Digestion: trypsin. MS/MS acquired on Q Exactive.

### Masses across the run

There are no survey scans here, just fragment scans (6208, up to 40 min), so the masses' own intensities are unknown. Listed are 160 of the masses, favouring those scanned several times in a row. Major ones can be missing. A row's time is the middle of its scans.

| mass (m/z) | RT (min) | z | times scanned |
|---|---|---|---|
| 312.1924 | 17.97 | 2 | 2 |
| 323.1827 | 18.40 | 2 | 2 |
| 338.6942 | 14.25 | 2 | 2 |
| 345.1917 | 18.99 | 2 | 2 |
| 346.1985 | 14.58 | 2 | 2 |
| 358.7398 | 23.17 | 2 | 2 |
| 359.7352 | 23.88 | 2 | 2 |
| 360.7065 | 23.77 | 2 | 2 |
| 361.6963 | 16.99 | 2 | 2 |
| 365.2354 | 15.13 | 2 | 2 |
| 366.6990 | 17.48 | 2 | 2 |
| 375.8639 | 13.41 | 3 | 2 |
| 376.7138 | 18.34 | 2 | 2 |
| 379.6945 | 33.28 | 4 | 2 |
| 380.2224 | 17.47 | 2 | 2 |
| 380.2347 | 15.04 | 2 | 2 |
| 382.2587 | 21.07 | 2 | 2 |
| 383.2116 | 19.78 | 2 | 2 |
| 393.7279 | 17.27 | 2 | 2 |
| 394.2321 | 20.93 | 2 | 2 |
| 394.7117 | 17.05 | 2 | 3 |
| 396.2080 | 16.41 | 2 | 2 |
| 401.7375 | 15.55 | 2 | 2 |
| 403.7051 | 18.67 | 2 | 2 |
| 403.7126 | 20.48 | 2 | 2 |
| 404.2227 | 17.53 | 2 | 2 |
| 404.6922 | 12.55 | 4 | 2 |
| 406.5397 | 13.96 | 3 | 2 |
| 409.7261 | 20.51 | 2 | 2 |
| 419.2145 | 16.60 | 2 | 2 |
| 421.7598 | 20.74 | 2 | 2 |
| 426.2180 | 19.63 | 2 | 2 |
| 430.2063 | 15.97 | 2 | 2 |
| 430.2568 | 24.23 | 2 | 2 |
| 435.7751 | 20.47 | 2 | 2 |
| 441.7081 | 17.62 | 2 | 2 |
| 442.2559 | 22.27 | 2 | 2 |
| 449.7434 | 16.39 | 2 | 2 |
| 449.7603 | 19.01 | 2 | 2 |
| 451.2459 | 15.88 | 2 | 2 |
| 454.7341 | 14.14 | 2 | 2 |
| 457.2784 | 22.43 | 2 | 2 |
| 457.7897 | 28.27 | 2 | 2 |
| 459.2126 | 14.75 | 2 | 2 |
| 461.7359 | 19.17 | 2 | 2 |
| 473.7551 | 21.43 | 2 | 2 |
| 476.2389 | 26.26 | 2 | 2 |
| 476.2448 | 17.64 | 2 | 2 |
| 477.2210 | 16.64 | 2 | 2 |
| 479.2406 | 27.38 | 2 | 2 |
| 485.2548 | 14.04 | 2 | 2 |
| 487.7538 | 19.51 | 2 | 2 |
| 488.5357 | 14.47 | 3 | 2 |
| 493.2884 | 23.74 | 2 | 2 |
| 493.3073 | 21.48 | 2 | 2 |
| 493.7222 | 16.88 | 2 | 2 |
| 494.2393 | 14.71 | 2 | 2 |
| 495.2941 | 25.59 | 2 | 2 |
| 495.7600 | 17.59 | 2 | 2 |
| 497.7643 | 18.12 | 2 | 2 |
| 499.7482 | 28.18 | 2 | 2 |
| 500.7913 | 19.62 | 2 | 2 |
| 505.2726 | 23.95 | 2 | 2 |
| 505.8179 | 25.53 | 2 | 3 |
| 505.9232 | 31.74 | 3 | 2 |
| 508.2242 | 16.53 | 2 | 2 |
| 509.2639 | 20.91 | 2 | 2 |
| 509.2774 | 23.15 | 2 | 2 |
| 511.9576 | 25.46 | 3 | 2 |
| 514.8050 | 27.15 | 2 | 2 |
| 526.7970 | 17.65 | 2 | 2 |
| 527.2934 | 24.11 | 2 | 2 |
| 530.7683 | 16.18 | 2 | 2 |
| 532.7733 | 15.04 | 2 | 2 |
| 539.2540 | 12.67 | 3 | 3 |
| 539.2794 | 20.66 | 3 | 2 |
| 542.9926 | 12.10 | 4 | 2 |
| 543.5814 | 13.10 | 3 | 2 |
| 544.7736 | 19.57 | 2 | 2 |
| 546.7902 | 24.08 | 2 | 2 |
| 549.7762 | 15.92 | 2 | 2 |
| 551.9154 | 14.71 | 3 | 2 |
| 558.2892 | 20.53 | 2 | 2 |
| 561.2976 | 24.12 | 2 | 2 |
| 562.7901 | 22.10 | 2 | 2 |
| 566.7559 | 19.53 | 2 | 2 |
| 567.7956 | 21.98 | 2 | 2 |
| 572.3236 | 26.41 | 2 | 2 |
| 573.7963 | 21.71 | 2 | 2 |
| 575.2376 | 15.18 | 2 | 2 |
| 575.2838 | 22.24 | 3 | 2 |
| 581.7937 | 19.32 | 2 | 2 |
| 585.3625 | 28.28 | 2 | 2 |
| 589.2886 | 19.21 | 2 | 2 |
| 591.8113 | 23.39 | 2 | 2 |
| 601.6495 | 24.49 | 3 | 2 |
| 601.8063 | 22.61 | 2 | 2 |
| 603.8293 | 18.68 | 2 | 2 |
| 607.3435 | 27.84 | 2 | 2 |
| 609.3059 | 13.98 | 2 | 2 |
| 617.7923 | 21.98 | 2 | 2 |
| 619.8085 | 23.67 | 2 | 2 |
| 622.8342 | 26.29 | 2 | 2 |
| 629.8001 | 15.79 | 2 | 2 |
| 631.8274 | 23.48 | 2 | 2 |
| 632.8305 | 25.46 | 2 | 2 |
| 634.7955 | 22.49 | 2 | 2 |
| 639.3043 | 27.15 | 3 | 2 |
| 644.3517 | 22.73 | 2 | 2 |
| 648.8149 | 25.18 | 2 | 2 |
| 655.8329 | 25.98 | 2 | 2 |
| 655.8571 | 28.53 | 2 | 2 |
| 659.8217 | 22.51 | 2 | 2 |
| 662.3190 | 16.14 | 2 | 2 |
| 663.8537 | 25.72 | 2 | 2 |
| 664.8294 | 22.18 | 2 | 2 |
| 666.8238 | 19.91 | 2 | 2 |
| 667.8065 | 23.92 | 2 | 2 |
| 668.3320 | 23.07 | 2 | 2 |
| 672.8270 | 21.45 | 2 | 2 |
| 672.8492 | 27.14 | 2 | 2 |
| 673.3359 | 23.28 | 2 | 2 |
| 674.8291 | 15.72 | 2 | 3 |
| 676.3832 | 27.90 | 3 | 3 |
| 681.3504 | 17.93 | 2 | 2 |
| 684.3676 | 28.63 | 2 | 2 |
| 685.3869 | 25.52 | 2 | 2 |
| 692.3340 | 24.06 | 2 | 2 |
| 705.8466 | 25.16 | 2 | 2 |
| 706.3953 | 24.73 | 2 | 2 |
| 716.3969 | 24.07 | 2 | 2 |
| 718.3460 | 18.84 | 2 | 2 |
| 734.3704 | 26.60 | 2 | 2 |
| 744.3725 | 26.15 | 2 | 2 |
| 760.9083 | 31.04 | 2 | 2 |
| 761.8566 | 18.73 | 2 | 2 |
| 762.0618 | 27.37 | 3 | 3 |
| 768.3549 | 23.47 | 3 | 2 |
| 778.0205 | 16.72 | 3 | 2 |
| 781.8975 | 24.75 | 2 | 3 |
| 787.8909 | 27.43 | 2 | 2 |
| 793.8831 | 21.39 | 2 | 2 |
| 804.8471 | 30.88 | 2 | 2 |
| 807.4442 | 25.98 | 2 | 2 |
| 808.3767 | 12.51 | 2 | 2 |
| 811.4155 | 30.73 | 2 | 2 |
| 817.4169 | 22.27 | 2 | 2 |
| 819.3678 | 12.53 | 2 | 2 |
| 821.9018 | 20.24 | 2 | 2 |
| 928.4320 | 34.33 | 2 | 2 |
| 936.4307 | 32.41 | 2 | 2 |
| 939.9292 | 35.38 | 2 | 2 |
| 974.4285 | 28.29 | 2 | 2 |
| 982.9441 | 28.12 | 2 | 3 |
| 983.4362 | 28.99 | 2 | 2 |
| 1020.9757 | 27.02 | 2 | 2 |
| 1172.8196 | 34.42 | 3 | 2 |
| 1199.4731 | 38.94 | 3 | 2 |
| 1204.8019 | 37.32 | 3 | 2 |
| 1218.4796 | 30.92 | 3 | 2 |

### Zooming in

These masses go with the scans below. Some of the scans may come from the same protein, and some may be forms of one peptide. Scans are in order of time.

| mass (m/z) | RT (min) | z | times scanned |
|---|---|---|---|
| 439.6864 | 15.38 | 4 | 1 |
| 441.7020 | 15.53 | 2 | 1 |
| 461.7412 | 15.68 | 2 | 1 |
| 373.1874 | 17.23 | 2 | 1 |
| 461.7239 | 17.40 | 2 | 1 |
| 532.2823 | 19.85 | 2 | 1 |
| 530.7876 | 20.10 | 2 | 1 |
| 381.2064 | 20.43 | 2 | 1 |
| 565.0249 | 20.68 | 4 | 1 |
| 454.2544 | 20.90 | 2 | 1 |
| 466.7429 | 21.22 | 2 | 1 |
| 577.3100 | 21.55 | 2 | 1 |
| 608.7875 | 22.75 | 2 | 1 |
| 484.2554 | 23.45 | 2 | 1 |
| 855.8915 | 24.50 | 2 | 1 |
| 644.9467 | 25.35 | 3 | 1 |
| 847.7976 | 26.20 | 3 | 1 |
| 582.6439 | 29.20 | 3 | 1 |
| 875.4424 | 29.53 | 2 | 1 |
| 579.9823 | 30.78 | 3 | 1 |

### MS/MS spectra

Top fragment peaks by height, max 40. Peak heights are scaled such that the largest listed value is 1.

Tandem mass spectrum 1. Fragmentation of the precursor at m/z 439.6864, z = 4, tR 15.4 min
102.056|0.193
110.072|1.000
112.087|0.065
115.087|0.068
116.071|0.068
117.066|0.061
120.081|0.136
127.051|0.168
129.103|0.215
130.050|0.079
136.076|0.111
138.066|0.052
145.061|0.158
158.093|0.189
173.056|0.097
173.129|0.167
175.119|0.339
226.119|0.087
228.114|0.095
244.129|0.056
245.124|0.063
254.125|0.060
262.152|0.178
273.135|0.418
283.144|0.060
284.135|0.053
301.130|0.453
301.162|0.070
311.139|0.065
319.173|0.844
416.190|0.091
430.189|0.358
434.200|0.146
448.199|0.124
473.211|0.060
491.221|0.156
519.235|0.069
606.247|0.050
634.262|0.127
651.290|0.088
Annotated peaks:
ion	m/z
H immonium	110.072
y3	319.173
b2	301.130
a2	273.135
b3-H2O	430.189
y1	175.119
E immonium	102.056
y1-NH3	158.093
y2	262.152
int(SG-H2O)	127.051
int(SG)	145.061
y5	491.221
y4	434.200
F immonium	120.081
b5	634.262
b3	448.199
Y immonium	136.076
int(DG)	173.056
y4-H2O	416.190
y3-H2O	301.162
b4	519.235
int(YF)	311.139
R-NH3 immonium	112.087
y2-NH3	245.124
int(SG-CO)	117.066
y5-H2O	473.211
int(YF-CO)	283.144
int(DK)	244.129
y6	606.247
Best match: HYFADKDSGEDGDGSR
How sure: 99%

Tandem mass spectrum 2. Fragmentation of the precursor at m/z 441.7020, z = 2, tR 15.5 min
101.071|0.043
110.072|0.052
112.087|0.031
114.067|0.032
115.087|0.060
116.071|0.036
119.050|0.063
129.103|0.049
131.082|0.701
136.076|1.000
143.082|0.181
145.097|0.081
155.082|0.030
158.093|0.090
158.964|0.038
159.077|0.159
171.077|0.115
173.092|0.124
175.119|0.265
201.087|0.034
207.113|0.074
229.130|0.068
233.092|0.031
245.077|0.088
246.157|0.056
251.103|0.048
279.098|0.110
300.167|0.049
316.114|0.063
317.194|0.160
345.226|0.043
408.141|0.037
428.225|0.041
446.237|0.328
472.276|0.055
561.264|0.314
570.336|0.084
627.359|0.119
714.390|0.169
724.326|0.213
Annotated peaks:
ion	m/z
Y immonium	136.076
a2	131.082
y4	446.237
y5	561.264
y1	175.119
y6	724.326
int(AA)	143.082
y3	317.194
b2	159.077
int(EA-CO)	173.092
int(YD)	279.098
y1-NH3	158.093
int(DE)	245.077
y2-NH3	229.130
int(DEA)	316.114
int(AA-CO)	115.087
y2	246.157
y3-NH3	300.167
int(YD-CO)	251.103
y4-H2O	428.225
int(YDE)	408.141
int(EA)	201.087
R-NH3 immonium	112.087
Best match: SAYDEAAR
How sure: 99%

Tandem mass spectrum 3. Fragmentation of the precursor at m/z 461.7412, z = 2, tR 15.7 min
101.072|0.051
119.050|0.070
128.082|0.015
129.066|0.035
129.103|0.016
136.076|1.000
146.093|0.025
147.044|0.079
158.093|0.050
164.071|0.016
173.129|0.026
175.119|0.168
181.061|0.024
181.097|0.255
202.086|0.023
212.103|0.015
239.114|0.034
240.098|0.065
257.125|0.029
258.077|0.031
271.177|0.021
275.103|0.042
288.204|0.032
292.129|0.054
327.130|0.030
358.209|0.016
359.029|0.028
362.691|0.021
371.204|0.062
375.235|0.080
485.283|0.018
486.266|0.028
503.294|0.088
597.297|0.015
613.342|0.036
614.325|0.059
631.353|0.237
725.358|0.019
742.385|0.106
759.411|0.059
Annotated peaks:
ion	m/z
Y immonium	136.076
y5	631.353
y1	175.119
y6-NH3	742.385
y4	503.294
y3	375.235
y6-H2O++	371.204
y5-NH3	614.325
y6	759.411
b2	292.129
Q immonium	101.072
y1-NH3	158.093
b2-NH3	275.103
y5-H2O	613.342
y2	288.204
int(QQ)	257.125
y4-NH3	486.266
y2-NH3	271.177
y4-H2O	485.283
y3-NH3	358.209
Best match: YQQQSLR
How sure: 99%

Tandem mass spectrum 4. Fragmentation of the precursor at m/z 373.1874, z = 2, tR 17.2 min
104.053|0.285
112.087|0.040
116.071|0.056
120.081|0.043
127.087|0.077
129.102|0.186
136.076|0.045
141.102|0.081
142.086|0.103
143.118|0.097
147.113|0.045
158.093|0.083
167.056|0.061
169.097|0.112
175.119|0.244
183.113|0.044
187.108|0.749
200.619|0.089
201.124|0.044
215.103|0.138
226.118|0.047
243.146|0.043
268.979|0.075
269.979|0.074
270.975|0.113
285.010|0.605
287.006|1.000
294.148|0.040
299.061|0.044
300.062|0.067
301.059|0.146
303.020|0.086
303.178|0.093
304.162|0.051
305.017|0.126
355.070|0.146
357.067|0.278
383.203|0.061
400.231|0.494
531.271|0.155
Annotated peaks:
ion	m/z
a2	187.108
y4	400.231
M immonium	104.053
y1	175.119
y5	531.271
b2	215.103
y3	303.178
y4++	200.619
y1-NH3	158.093
y4-NH3	383.203
int(PAG)	226.118
R-NH3 immonium	112.087
Best match: DVMPAGR
How sure: 95%

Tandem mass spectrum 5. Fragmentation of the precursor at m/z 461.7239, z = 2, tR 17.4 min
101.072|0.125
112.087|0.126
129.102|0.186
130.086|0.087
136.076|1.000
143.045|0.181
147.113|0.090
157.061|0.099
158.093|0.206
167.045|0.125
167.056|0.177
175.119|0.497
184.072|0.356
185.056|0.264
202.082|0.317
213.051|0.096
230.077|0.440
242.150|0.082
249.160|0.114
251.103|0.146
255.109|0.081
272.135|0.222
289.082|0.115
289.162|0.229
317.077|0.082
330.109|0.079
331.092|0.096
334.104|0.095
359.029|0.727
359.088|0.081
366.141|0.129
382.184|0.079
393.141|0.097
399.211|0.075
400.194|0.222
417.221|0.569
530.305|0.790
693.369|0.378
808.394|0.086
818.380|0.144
Annotated peaks:
ion	m/z
Y immonium	136.076
y4	530.305
y3	417.221
y1	175.119
b2	230.077
y5	693.369
a2	202.082
y2	289.162
y3-NH3	400.194
y2-NH3	272.135
y1-NH3	158.093
R-NH3 immonium	112.087
Q immonium	101.072
b3	393.141
b2-NH3	213.051
y6	808.394
int(LQ)	242.150
y3-H2O	399.211
Best match: NDYLQNR
How sure: 99%

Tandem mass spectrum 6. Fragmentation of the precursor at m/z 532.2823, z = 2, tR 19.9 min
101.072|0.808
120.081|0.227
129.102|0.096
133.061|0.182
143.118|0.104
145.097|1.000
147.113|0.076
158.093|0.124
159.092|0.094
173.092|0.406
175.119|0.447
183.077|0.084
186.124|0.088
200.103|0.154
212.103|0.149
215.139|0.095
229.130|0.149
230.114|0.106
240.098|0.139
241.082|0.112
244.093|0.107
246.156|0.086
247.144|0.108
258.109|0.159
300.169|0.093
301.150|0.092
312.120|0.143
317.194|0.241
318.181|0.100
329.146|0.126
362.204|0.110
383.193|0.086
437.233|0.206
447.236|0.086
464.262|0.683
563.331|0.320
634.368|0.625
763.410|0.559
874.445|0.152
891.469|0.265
Annotated peaks:
ion	m/z
a2	145.097
Q immonium	101.072
y4	464.262
y6	634.368
y7	763.410
y1	175.119
b2	173.092
y5	563.331
y8	891.469
y3	317.194
F immonium	120.081
y8-H2O++	437.233
int(QE)	258.109
int(AQ)	200.103
y8-NH3	874.445
y2-NH3	229.130
int(QE-H2O)	240.098
int(AQE)	329.146
y1-NH3	158.093
int(VF)	247.144
int(QE-CO)	230.114
int(AVF)	318.181
y3-NH3	300.169
b3	301.150
y4-NH3	447.236
y2	246.156
Best match: TAQEAVFAAR
How sure: 99%

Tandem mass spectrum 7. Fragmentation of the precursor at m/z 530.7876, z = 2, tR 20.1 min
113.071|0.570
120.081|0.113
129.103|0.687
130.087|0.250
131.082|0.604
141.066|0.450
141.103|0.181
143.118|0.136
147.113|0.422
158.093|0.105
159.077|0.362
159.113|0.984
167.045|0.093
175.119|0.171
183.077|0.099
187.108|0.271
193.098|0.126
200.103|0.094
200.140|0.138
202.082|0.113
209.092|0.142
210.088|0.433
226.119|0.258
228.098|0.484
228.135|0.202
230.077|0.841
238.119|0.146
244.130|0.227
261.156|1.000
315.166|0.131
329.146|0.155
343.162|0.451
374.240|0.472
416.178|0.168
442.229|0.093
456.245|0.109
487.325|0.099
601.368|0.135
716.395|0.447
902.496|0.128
Annotated peaks:
ion	m/z
y2	261.156
int(SV-CO)	159.113
int(DN)	230.077
y1-H2O	129.103
a2	131.082
b3-H2O	228.098
y3	374.240
int(DNI)	343.162
b2-H2O	141.066
y6	716.395
y1	147.113
b2	159.077
int(SV)	187.108
y1-NH3	130.087
y2-NH3	244.130
int(NI)	228.135
int(SVDN)	416.178
int(VDN)	329.146
int(NI-CO)	200.140
y5	601.368
y8	902.496
int(DN-CO)	202.082
int(DNII)	456.245
y4	487.325
int(VDNI)	442.229
Best match: GTSVDNIINK
How sure: 99%

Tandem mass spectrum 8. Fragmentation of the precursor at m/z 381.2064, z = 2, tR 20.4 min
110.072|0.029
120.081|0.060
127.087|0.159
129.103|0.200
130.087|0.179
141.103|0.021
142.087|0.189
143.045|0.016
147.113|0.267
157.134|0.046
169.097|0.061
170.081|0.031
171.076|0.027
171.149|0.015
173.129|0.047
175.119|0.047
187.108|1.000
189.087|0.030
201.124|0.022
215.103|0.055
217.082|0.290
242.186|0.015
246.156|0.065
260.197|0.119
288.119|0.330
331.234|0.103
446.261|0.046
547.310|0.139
Annotated peaks:
ion	m/z
a2	187.108
int(TDA)	288.119
int(TD)	217.082
y1	147.113
y1-H2O	129.103
y1-NH3	130.087
y5	547.310
y2	260.197
y3	331.234
b2	215.103
int(VT-CO)	173.129
y4	446.261
int(TD-CO)	189.087
int(VT)	201.124
y2-H2O	242.186
Best match: DVTDALK
How sure: 99%

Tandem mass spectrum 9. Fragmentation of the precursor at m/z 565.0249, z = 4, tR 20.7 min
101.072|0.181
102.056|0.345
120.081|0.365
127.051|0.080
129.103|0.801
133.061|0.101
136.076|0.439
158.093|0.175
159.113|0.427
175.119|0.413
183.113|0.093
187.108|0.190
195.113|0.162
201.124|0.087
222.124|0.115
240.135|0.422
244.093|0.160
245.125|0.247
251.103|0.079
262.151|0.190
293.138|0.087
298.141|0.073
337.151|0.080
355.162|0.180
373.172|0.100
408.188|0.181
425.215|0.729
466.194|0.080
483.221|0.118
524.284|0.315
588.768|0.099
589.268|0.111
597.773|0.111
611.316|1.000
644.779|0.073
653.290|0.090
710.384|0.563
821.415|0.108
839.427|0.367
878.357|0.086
Annotated peaks:
ion	m/z
y5	611.316
y3	425.215
y6	710.384
Y immonium	136.076
int(VS-CO)	159.113
b2-H2O	240.135
y1	175.119
y7	839.427
F immonium	120.081
a1	102.056
y4	524.284
y2-NH3	245.125
y2	262.151
int(VS)	187.108
Q immonium	101.072
y3-NH3	408.188
b9+++	355.162
y1-NH3	158.093
int(DQ)	244.093
b4-H2O	483.221
y7-H2O	821.415
b3	373.172
b11++	653.290
b7	878.357
int(YS)	251.103
b11-NH3++	644.779
Best match: EKDQFDDKGNQIEVSVYSR
How sure: 99%

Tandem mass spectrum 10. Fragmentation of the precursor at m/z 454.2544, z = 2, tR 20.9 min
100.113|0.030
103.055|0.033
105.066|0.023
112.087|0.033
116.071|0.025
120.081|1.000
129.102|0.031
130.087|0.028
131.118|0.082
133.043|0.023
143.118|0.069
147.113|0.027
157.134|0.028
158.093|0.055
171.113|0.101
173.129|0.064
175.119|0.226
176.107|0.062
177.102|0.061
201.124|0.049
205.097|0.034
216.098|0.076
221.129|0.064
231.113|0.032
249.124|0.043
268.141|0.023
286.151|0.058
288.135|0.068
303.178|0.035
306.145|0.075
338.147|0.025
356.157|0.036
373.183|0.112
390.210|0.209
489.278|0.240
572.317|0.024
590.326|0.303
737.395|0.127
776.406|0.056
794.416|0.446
Annotated peaks:
ion	m/z
F immonium	120.081
y7	794.416
y5	590.326
y4	489.278
y1	175.119
y3	390.210
y6	737.395
y3-NH3	373.183
b2	171.113
int(SQ)	216.098
int(GFT)	306.145
a2	143.118
int(GFT-H2O)	288.135
int(FT-CO)	221.129
int(TV-CO)	173.129
int(GF-CO)	177.102
y2-NH3	286.151
y7-H2O	776.406
y1-NH3	158.093
int(TV)	201.124
int(FT)	249.124
y2	303.178
int(GF)	205.097
R-NH3 immonium	112.087
int(FT-H2O)	231.113
y5-H2O	572.317
Best match: IGFTVSQR
How sure: 99%

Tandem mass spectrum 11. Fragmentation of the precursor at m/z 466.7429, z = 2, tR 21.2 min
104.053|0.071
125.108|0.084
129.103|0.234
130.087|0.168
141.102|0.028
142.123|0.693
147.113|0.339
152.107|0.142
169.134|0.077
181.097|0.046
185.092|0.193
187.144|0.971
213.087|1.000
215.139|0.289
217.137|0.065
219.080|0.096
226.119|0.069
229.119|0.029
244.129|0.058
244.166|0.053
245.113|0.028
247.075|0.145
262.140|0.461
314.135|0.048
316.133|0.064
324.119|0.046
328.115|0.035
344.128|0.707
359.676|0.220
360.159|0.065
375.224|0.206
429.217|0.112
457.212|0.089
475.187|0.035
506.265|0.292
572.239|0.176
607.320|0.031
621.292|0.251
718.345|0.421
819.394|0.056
Annotated peaks:
ion	m/z
int(PD)	213.087
a2	187.144
int(PDM)	344.128
y2	262.140
y6	718.345
y1	147.113
y4	506.265
b2	215.139
y5	621.292
y1-H2O	129.103
y6++	359.676
y3	375.224
int(PD-CO)	185.092
int(PDMLD)	572.239
y1-NH3	130.087
int(DM)	247.075
int(DM-CO)	219.080
int(PDML)	457.212
M immonium	104.053
int(DML)	360.159
y2-H2O	244.129
y7	819.394
int(TPD)	314.135
int(DMLD)	475.187
int(LD)	229.119
y2-NH3	245.113
Best match: ITPDMLDK
How sure: 99%

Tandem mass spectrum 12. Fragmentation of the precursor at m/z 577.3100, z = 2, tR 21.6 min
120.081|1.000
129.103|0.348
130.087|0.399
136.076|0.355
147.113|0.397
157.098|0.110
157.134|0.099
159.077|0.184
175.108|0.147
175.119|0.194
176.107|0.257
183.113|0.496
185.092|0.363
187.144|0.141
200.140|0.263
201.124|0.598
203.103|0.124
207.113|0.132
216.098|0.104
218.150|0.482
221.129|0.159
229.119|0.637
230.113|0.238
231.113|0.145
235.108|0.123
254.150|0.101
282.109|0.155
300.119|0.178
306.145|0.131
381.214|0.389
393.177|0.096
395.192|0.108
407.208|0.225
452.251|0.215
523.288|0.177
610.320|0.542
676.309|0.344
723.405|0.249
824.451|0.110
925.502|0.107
Annotated peaks:
ion	m/z
b2	229.119
a2	201.124
y6	610.320
y2	218.150
y1-NH3	130.087
y1	147.113
y3	381.214
int(TT-H2O)	185.092
Y immonium	136.076
y1-H2O	129.103
y2-H2O	200.140
y7	723.405
int(SAA)	230.113
y4	452.251
int(SA)	159.077
y5	523.288
int(TT-CO)	175.108
int(AY-CO)	207.113
int(AAY)	306.145
int(TT)	203.103
int(AY)	235.108
y8	824.451
y9	925.502
int(SAAY)	393.177
Best match: LDTTLSAAYAK
How sure: 99%

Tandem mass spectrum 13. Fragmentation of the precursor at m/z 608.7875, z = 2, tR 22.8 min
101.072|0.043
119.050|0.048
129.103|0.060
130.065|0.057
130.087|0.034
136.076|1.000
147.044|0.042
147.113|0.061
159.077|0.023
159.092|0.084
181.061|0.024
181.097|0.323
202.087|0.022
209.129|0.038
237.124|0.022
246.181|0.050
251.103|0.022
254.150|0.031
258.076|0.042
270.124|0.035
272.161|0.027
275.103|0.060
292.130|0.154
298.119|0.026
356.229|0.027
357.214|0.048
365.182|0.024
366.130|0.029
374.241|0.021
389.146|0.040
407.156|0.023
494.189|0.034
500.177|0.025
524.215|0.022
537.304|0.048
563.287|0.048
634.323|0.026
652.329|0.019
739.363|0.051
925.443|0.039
Annotated peaks:
ion	m/z
Y immonium	136.076
b2	292.130
W immonium	159.092
y1	147.113
b2-NH3	275.103
y1-H2O	129.103
y6	739.363
y2	246.181
y4	537.304
y3-NH3	357.214
Q immonium	101.072
int(WSD)	389.146
y7	925.443
int(SDYQ)	494.189
y1-NH3	130.087
int(SDY)	366.130
y3-H2O	356.229
y5-H2O	634.323
int(DYQ)	407.156
y3	374.241
y5	652.329
Best match: YQWSDYQVK
How sure: 99%

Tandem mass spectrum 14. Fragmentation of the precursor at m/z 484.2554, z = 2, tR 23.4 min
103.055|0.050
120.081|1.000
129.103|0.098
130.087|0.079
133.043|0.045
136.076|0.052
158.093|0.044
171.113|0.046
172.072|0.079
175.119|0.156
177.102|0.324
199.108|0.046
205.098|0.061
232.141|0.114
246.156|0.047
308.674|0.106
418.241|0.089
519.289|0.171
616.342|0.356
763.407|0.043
Annotated peaks:
ion	m/z
F immonium	120.081
y6	616.342
a2	177.102
y5	519.289
y1	175.119
y6++	308.674
y4	418.241
b2	205.098
int(PT-CO)	171.113
int(PT)	199.108
y1-NH3	158.093
y7	763.407
Best match: GFFPTSGVR
How sure: 99%

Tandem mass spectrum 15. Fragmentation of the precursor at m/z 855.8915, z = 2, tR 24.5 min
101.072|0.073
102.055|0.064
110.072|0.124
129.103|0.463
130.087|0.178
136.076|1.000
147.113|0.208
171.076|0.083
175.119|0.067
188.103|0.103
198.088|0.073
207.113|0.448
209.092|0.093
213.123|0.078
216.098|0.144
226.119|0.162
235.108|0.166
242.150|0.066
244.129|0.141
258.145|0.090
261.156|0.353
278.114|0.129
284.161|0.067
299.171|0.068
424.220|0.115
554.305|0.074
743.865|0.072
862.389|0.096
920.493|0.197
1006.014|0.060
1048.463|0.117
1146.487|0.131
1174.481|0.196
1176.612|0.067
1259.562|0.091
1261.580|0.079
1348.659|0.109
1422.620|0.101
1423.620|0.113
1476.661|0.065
Annotated peaks:
ion	m/z
Y immonium	136.076
y1-H2O	129.103
a2	207.113
y2	261.156
y1	147.113
b10	1174.481
y1-NH3	130.087
b2	235.108
int(NT)	216.098
y2-NH3	244.129
a10	1146.487
int(YN)	278.114
y8	1048.463
y3	424.220
int(NT-CO)	188.103
y7	862.389
y10	1261.580
int(NT-H2O)	198.088
y12	1476.661
Best match: AYNTNVWSSEIYNK with a sodium ion in place of a proton (+21.982 Da); the site is not settled
How sure: 90%

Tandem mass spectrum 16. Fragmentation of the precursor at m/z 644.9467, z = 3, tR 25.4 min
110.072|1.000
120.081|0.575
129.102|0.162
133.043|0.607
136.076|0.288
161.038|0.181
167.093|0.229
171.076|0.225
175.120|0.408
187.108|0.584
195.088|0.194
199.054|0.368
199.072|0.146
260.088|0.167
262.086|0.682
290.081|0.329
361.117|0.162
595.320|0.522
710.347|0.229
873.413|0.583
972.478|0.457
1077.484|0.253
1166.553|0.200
Annotated peaks:
ion	m/z
H immonium	110.072
a2	262.086
a1	133.043
int(VS)	187.108
y7	873.413
F immonium	120.081
y5	595.320
y8	972.478
y1	175.120
b2	290.081
Y immonium	136.076
int(GH-CO)	167.093
y6	710.347
y10	1166.553
int(GH)	195.088
int(SDG)	260.088
b3	361.117
Best match: C[Carbamidomethyl]EASDGFGHVYDFVSSR
How sure: 99%

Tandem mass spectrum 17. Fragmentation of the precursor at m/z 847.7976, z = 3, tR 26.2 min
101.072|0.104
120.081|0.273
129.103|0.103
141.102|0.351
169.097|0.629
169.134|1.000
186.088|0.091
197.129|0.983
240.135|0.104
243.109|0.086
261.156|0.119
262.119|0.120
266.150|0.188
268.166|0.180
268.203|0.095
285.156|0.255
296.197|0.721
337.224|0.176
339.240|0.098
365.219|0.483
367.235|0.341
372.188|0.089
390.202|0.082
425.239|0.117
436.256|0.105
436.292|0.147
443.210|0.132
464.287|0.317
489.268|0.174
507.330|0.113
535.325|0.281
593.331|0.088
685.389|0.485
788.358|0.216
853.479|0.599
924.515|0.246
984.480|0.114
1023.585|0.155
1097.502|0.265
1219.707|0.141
Annotated peaks:
ion	m/z
int(PVV)	296.197
y8	853.479
y6	685.389
int(PAPV)	365.219
int(APVV)	367.235
int(PAPVV)	464.287
int(PAPVVA)	535.325
F immonium	120.081
y9	924.515
b7	788.358
int(PAP)	266.150
int(APV)	268.166
y4	489.268
y10	1023.585
y12	1219.707
b2	262.119
y2	261.156
int(PVVE)	425.239
b9	984.480
int(APA)	240.135
Q immonium	101.072
y1-H2O	129.103
y3-H2O	372.188
int(PAPVVE)	593.331
y3	390.202
Best match: FNQETPAPVVAPAPVVAPAPVVENK
How sure: 90%

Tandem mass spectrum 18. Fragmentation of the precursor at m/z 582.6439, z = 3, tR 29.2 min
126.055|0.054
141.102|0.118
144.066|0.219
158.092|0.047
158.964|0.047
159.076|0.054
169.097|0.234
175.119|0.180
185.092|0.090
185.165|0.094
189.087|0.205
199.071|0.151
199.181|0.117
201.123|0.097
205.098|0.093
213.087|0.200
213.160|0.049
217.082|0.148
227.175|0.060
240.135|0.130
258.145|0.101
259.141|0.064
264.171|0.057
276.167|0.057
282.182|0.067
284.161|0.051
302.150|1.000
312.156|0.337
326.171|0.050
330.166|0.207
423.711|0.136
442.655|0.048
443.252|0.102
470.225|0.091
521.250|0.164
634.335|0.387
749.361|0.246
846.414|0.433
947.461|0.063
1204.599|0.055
Annotated peaks:
ion	m/z
y7	846.414
y5	634.335
b3-H2O	312.156
y6	749.361
b3	330.166
a2	189.087
int(PD)	213.087
y1	175.119
y4	521.250
b2-H2O	199.071
b2	217.082
y7++	423.711
int(VSA-H2O)	240.135
int(LI-CO)	199.181
b4	443.252
int(VSA)	258.145
int(VT)	201.123
int(IV-CO)	185.165
int(PD-CO)	185.092
y2-NH3	259.141
y8	947.461
int(LI)	227.175
y2	276.167
y11	1204.599
int(SA)	159.076
int(PDL)	326.171
int(IV)	213.160
y1-NH3	158.092
Best match: DTLIVSAVTPDLNMTR
How sure: 99%

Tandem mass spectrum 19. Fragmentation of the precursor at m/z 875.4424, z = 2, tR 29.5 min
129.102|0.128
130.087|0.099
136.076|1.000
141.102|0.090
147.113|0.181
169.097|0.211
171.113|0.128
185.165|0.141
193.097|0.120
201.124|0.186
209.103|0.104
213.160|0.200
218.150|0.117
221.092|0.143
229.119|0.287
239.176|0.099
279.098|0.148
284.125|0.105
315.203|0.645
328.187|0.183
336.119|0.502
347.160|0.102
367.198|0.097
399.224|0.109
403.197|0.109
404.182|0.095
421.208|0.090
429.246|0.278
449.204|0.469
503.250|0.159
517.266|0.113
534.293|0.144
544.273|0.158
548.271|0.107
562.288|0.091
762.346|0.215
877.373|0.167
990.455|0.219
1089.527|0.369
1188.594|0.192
Annotated peaks:
ion	m/z
Y immonium	136.076
y3	315.203
int(GYD)	336.119
b4	449.204
y10	1089.527
int(DL)	229.119
y4	429.246
y9	990.455
y7	762.346
int(PA)	169.097
int(LV)	213.160
y11	1188.594
y2-NH3	201.124
int(DLV)	328.187
y1	147.113
y8	877.373
y5	544.273
int(YD)	279.098
a5	534.293
int(GY)	221.092
int(LV-CO)	185.165
y1-H2O	129.102
b2	171.113
int(GY-CO)	193.097
y2	218.150
y1-NH3	130.087
b5	562.288
a4	421.208
int(PA-CO)	141.102
Best match: LGYDLVVLDSMDNPAK
How sure: 99%

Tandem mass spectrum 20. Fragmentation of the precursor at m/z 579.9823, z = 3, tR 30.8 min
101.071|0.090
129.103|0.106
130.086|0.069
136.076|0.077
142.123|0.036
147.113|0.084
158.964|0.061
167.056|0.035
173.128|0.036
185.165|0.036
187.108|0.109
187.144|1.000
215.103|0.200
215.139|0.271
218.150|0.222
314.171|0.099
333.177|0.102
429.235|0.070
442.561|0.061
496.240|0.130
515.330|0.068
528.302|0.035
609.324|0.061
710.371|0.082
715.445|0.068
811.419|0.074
Annotated peaks:
ion	m/z
a2	187.144
b2	215.139
y2	218.150
int(VD)	215.103
y4	496.240
int(VD-CO)	187.108
y1-H2O	129.103
y3	333.177
int(VDV)	314.171
y1	147.113
y6	710.371
Y immonium	136.076
y7	811.419
b4	429.235
y1-NH3	130.086
y5	609.324
b5	528.302
Best match: TIVDVLNATTTLYDAK
How sure: 99%

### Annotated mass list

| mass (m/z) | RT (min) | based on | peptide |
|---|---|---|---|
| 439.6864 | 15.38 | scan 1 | HYFADKDSGEDGDGSR |
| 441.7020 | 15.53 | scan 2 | SAYDEAAR |
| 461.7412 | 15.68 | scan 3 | YQQQSLR |
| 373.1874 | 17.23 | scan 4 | DVMPAGR |
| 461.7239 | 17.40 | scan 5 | NDYLQNR |
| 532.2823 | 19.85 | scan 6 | TAQEAVFAAR |
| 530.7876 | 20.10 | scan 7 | GTSVDNIINK |
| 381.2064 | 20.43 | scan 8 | DVTDALK |
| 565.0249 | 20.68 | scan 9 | EKDQFDDKGNQIEVSVYSR |
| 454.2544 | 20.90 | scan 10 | IGFTVSQR |
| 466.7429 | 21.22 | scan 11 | ITPDMLDK |
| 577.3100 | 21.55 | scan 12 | LDTTLSAAYAK |
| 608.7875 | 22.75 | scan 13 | YQWSDYQVK |
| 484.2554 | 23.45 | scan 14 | GFFPTSGVR |
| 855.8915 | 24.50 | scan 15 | AYNTNVWSSEIYNK plus a sodium ion in place of a proton (+21.982 Da), site not determined |
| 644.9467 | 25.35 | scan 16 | C[Carbamidomethyl]EASDGFGHVYDFVSSR |
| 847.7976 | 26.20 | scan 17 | FNQETPAPVVAPAPVVAPAPVVENK |
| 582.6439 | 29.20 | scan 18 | DTLIVSAVTPDLNMTR |
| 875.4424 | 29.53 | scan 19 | LGYDLVVLDSMDNPAK |
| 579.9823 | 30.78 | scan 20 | TIVDVLNATTTLYDAK |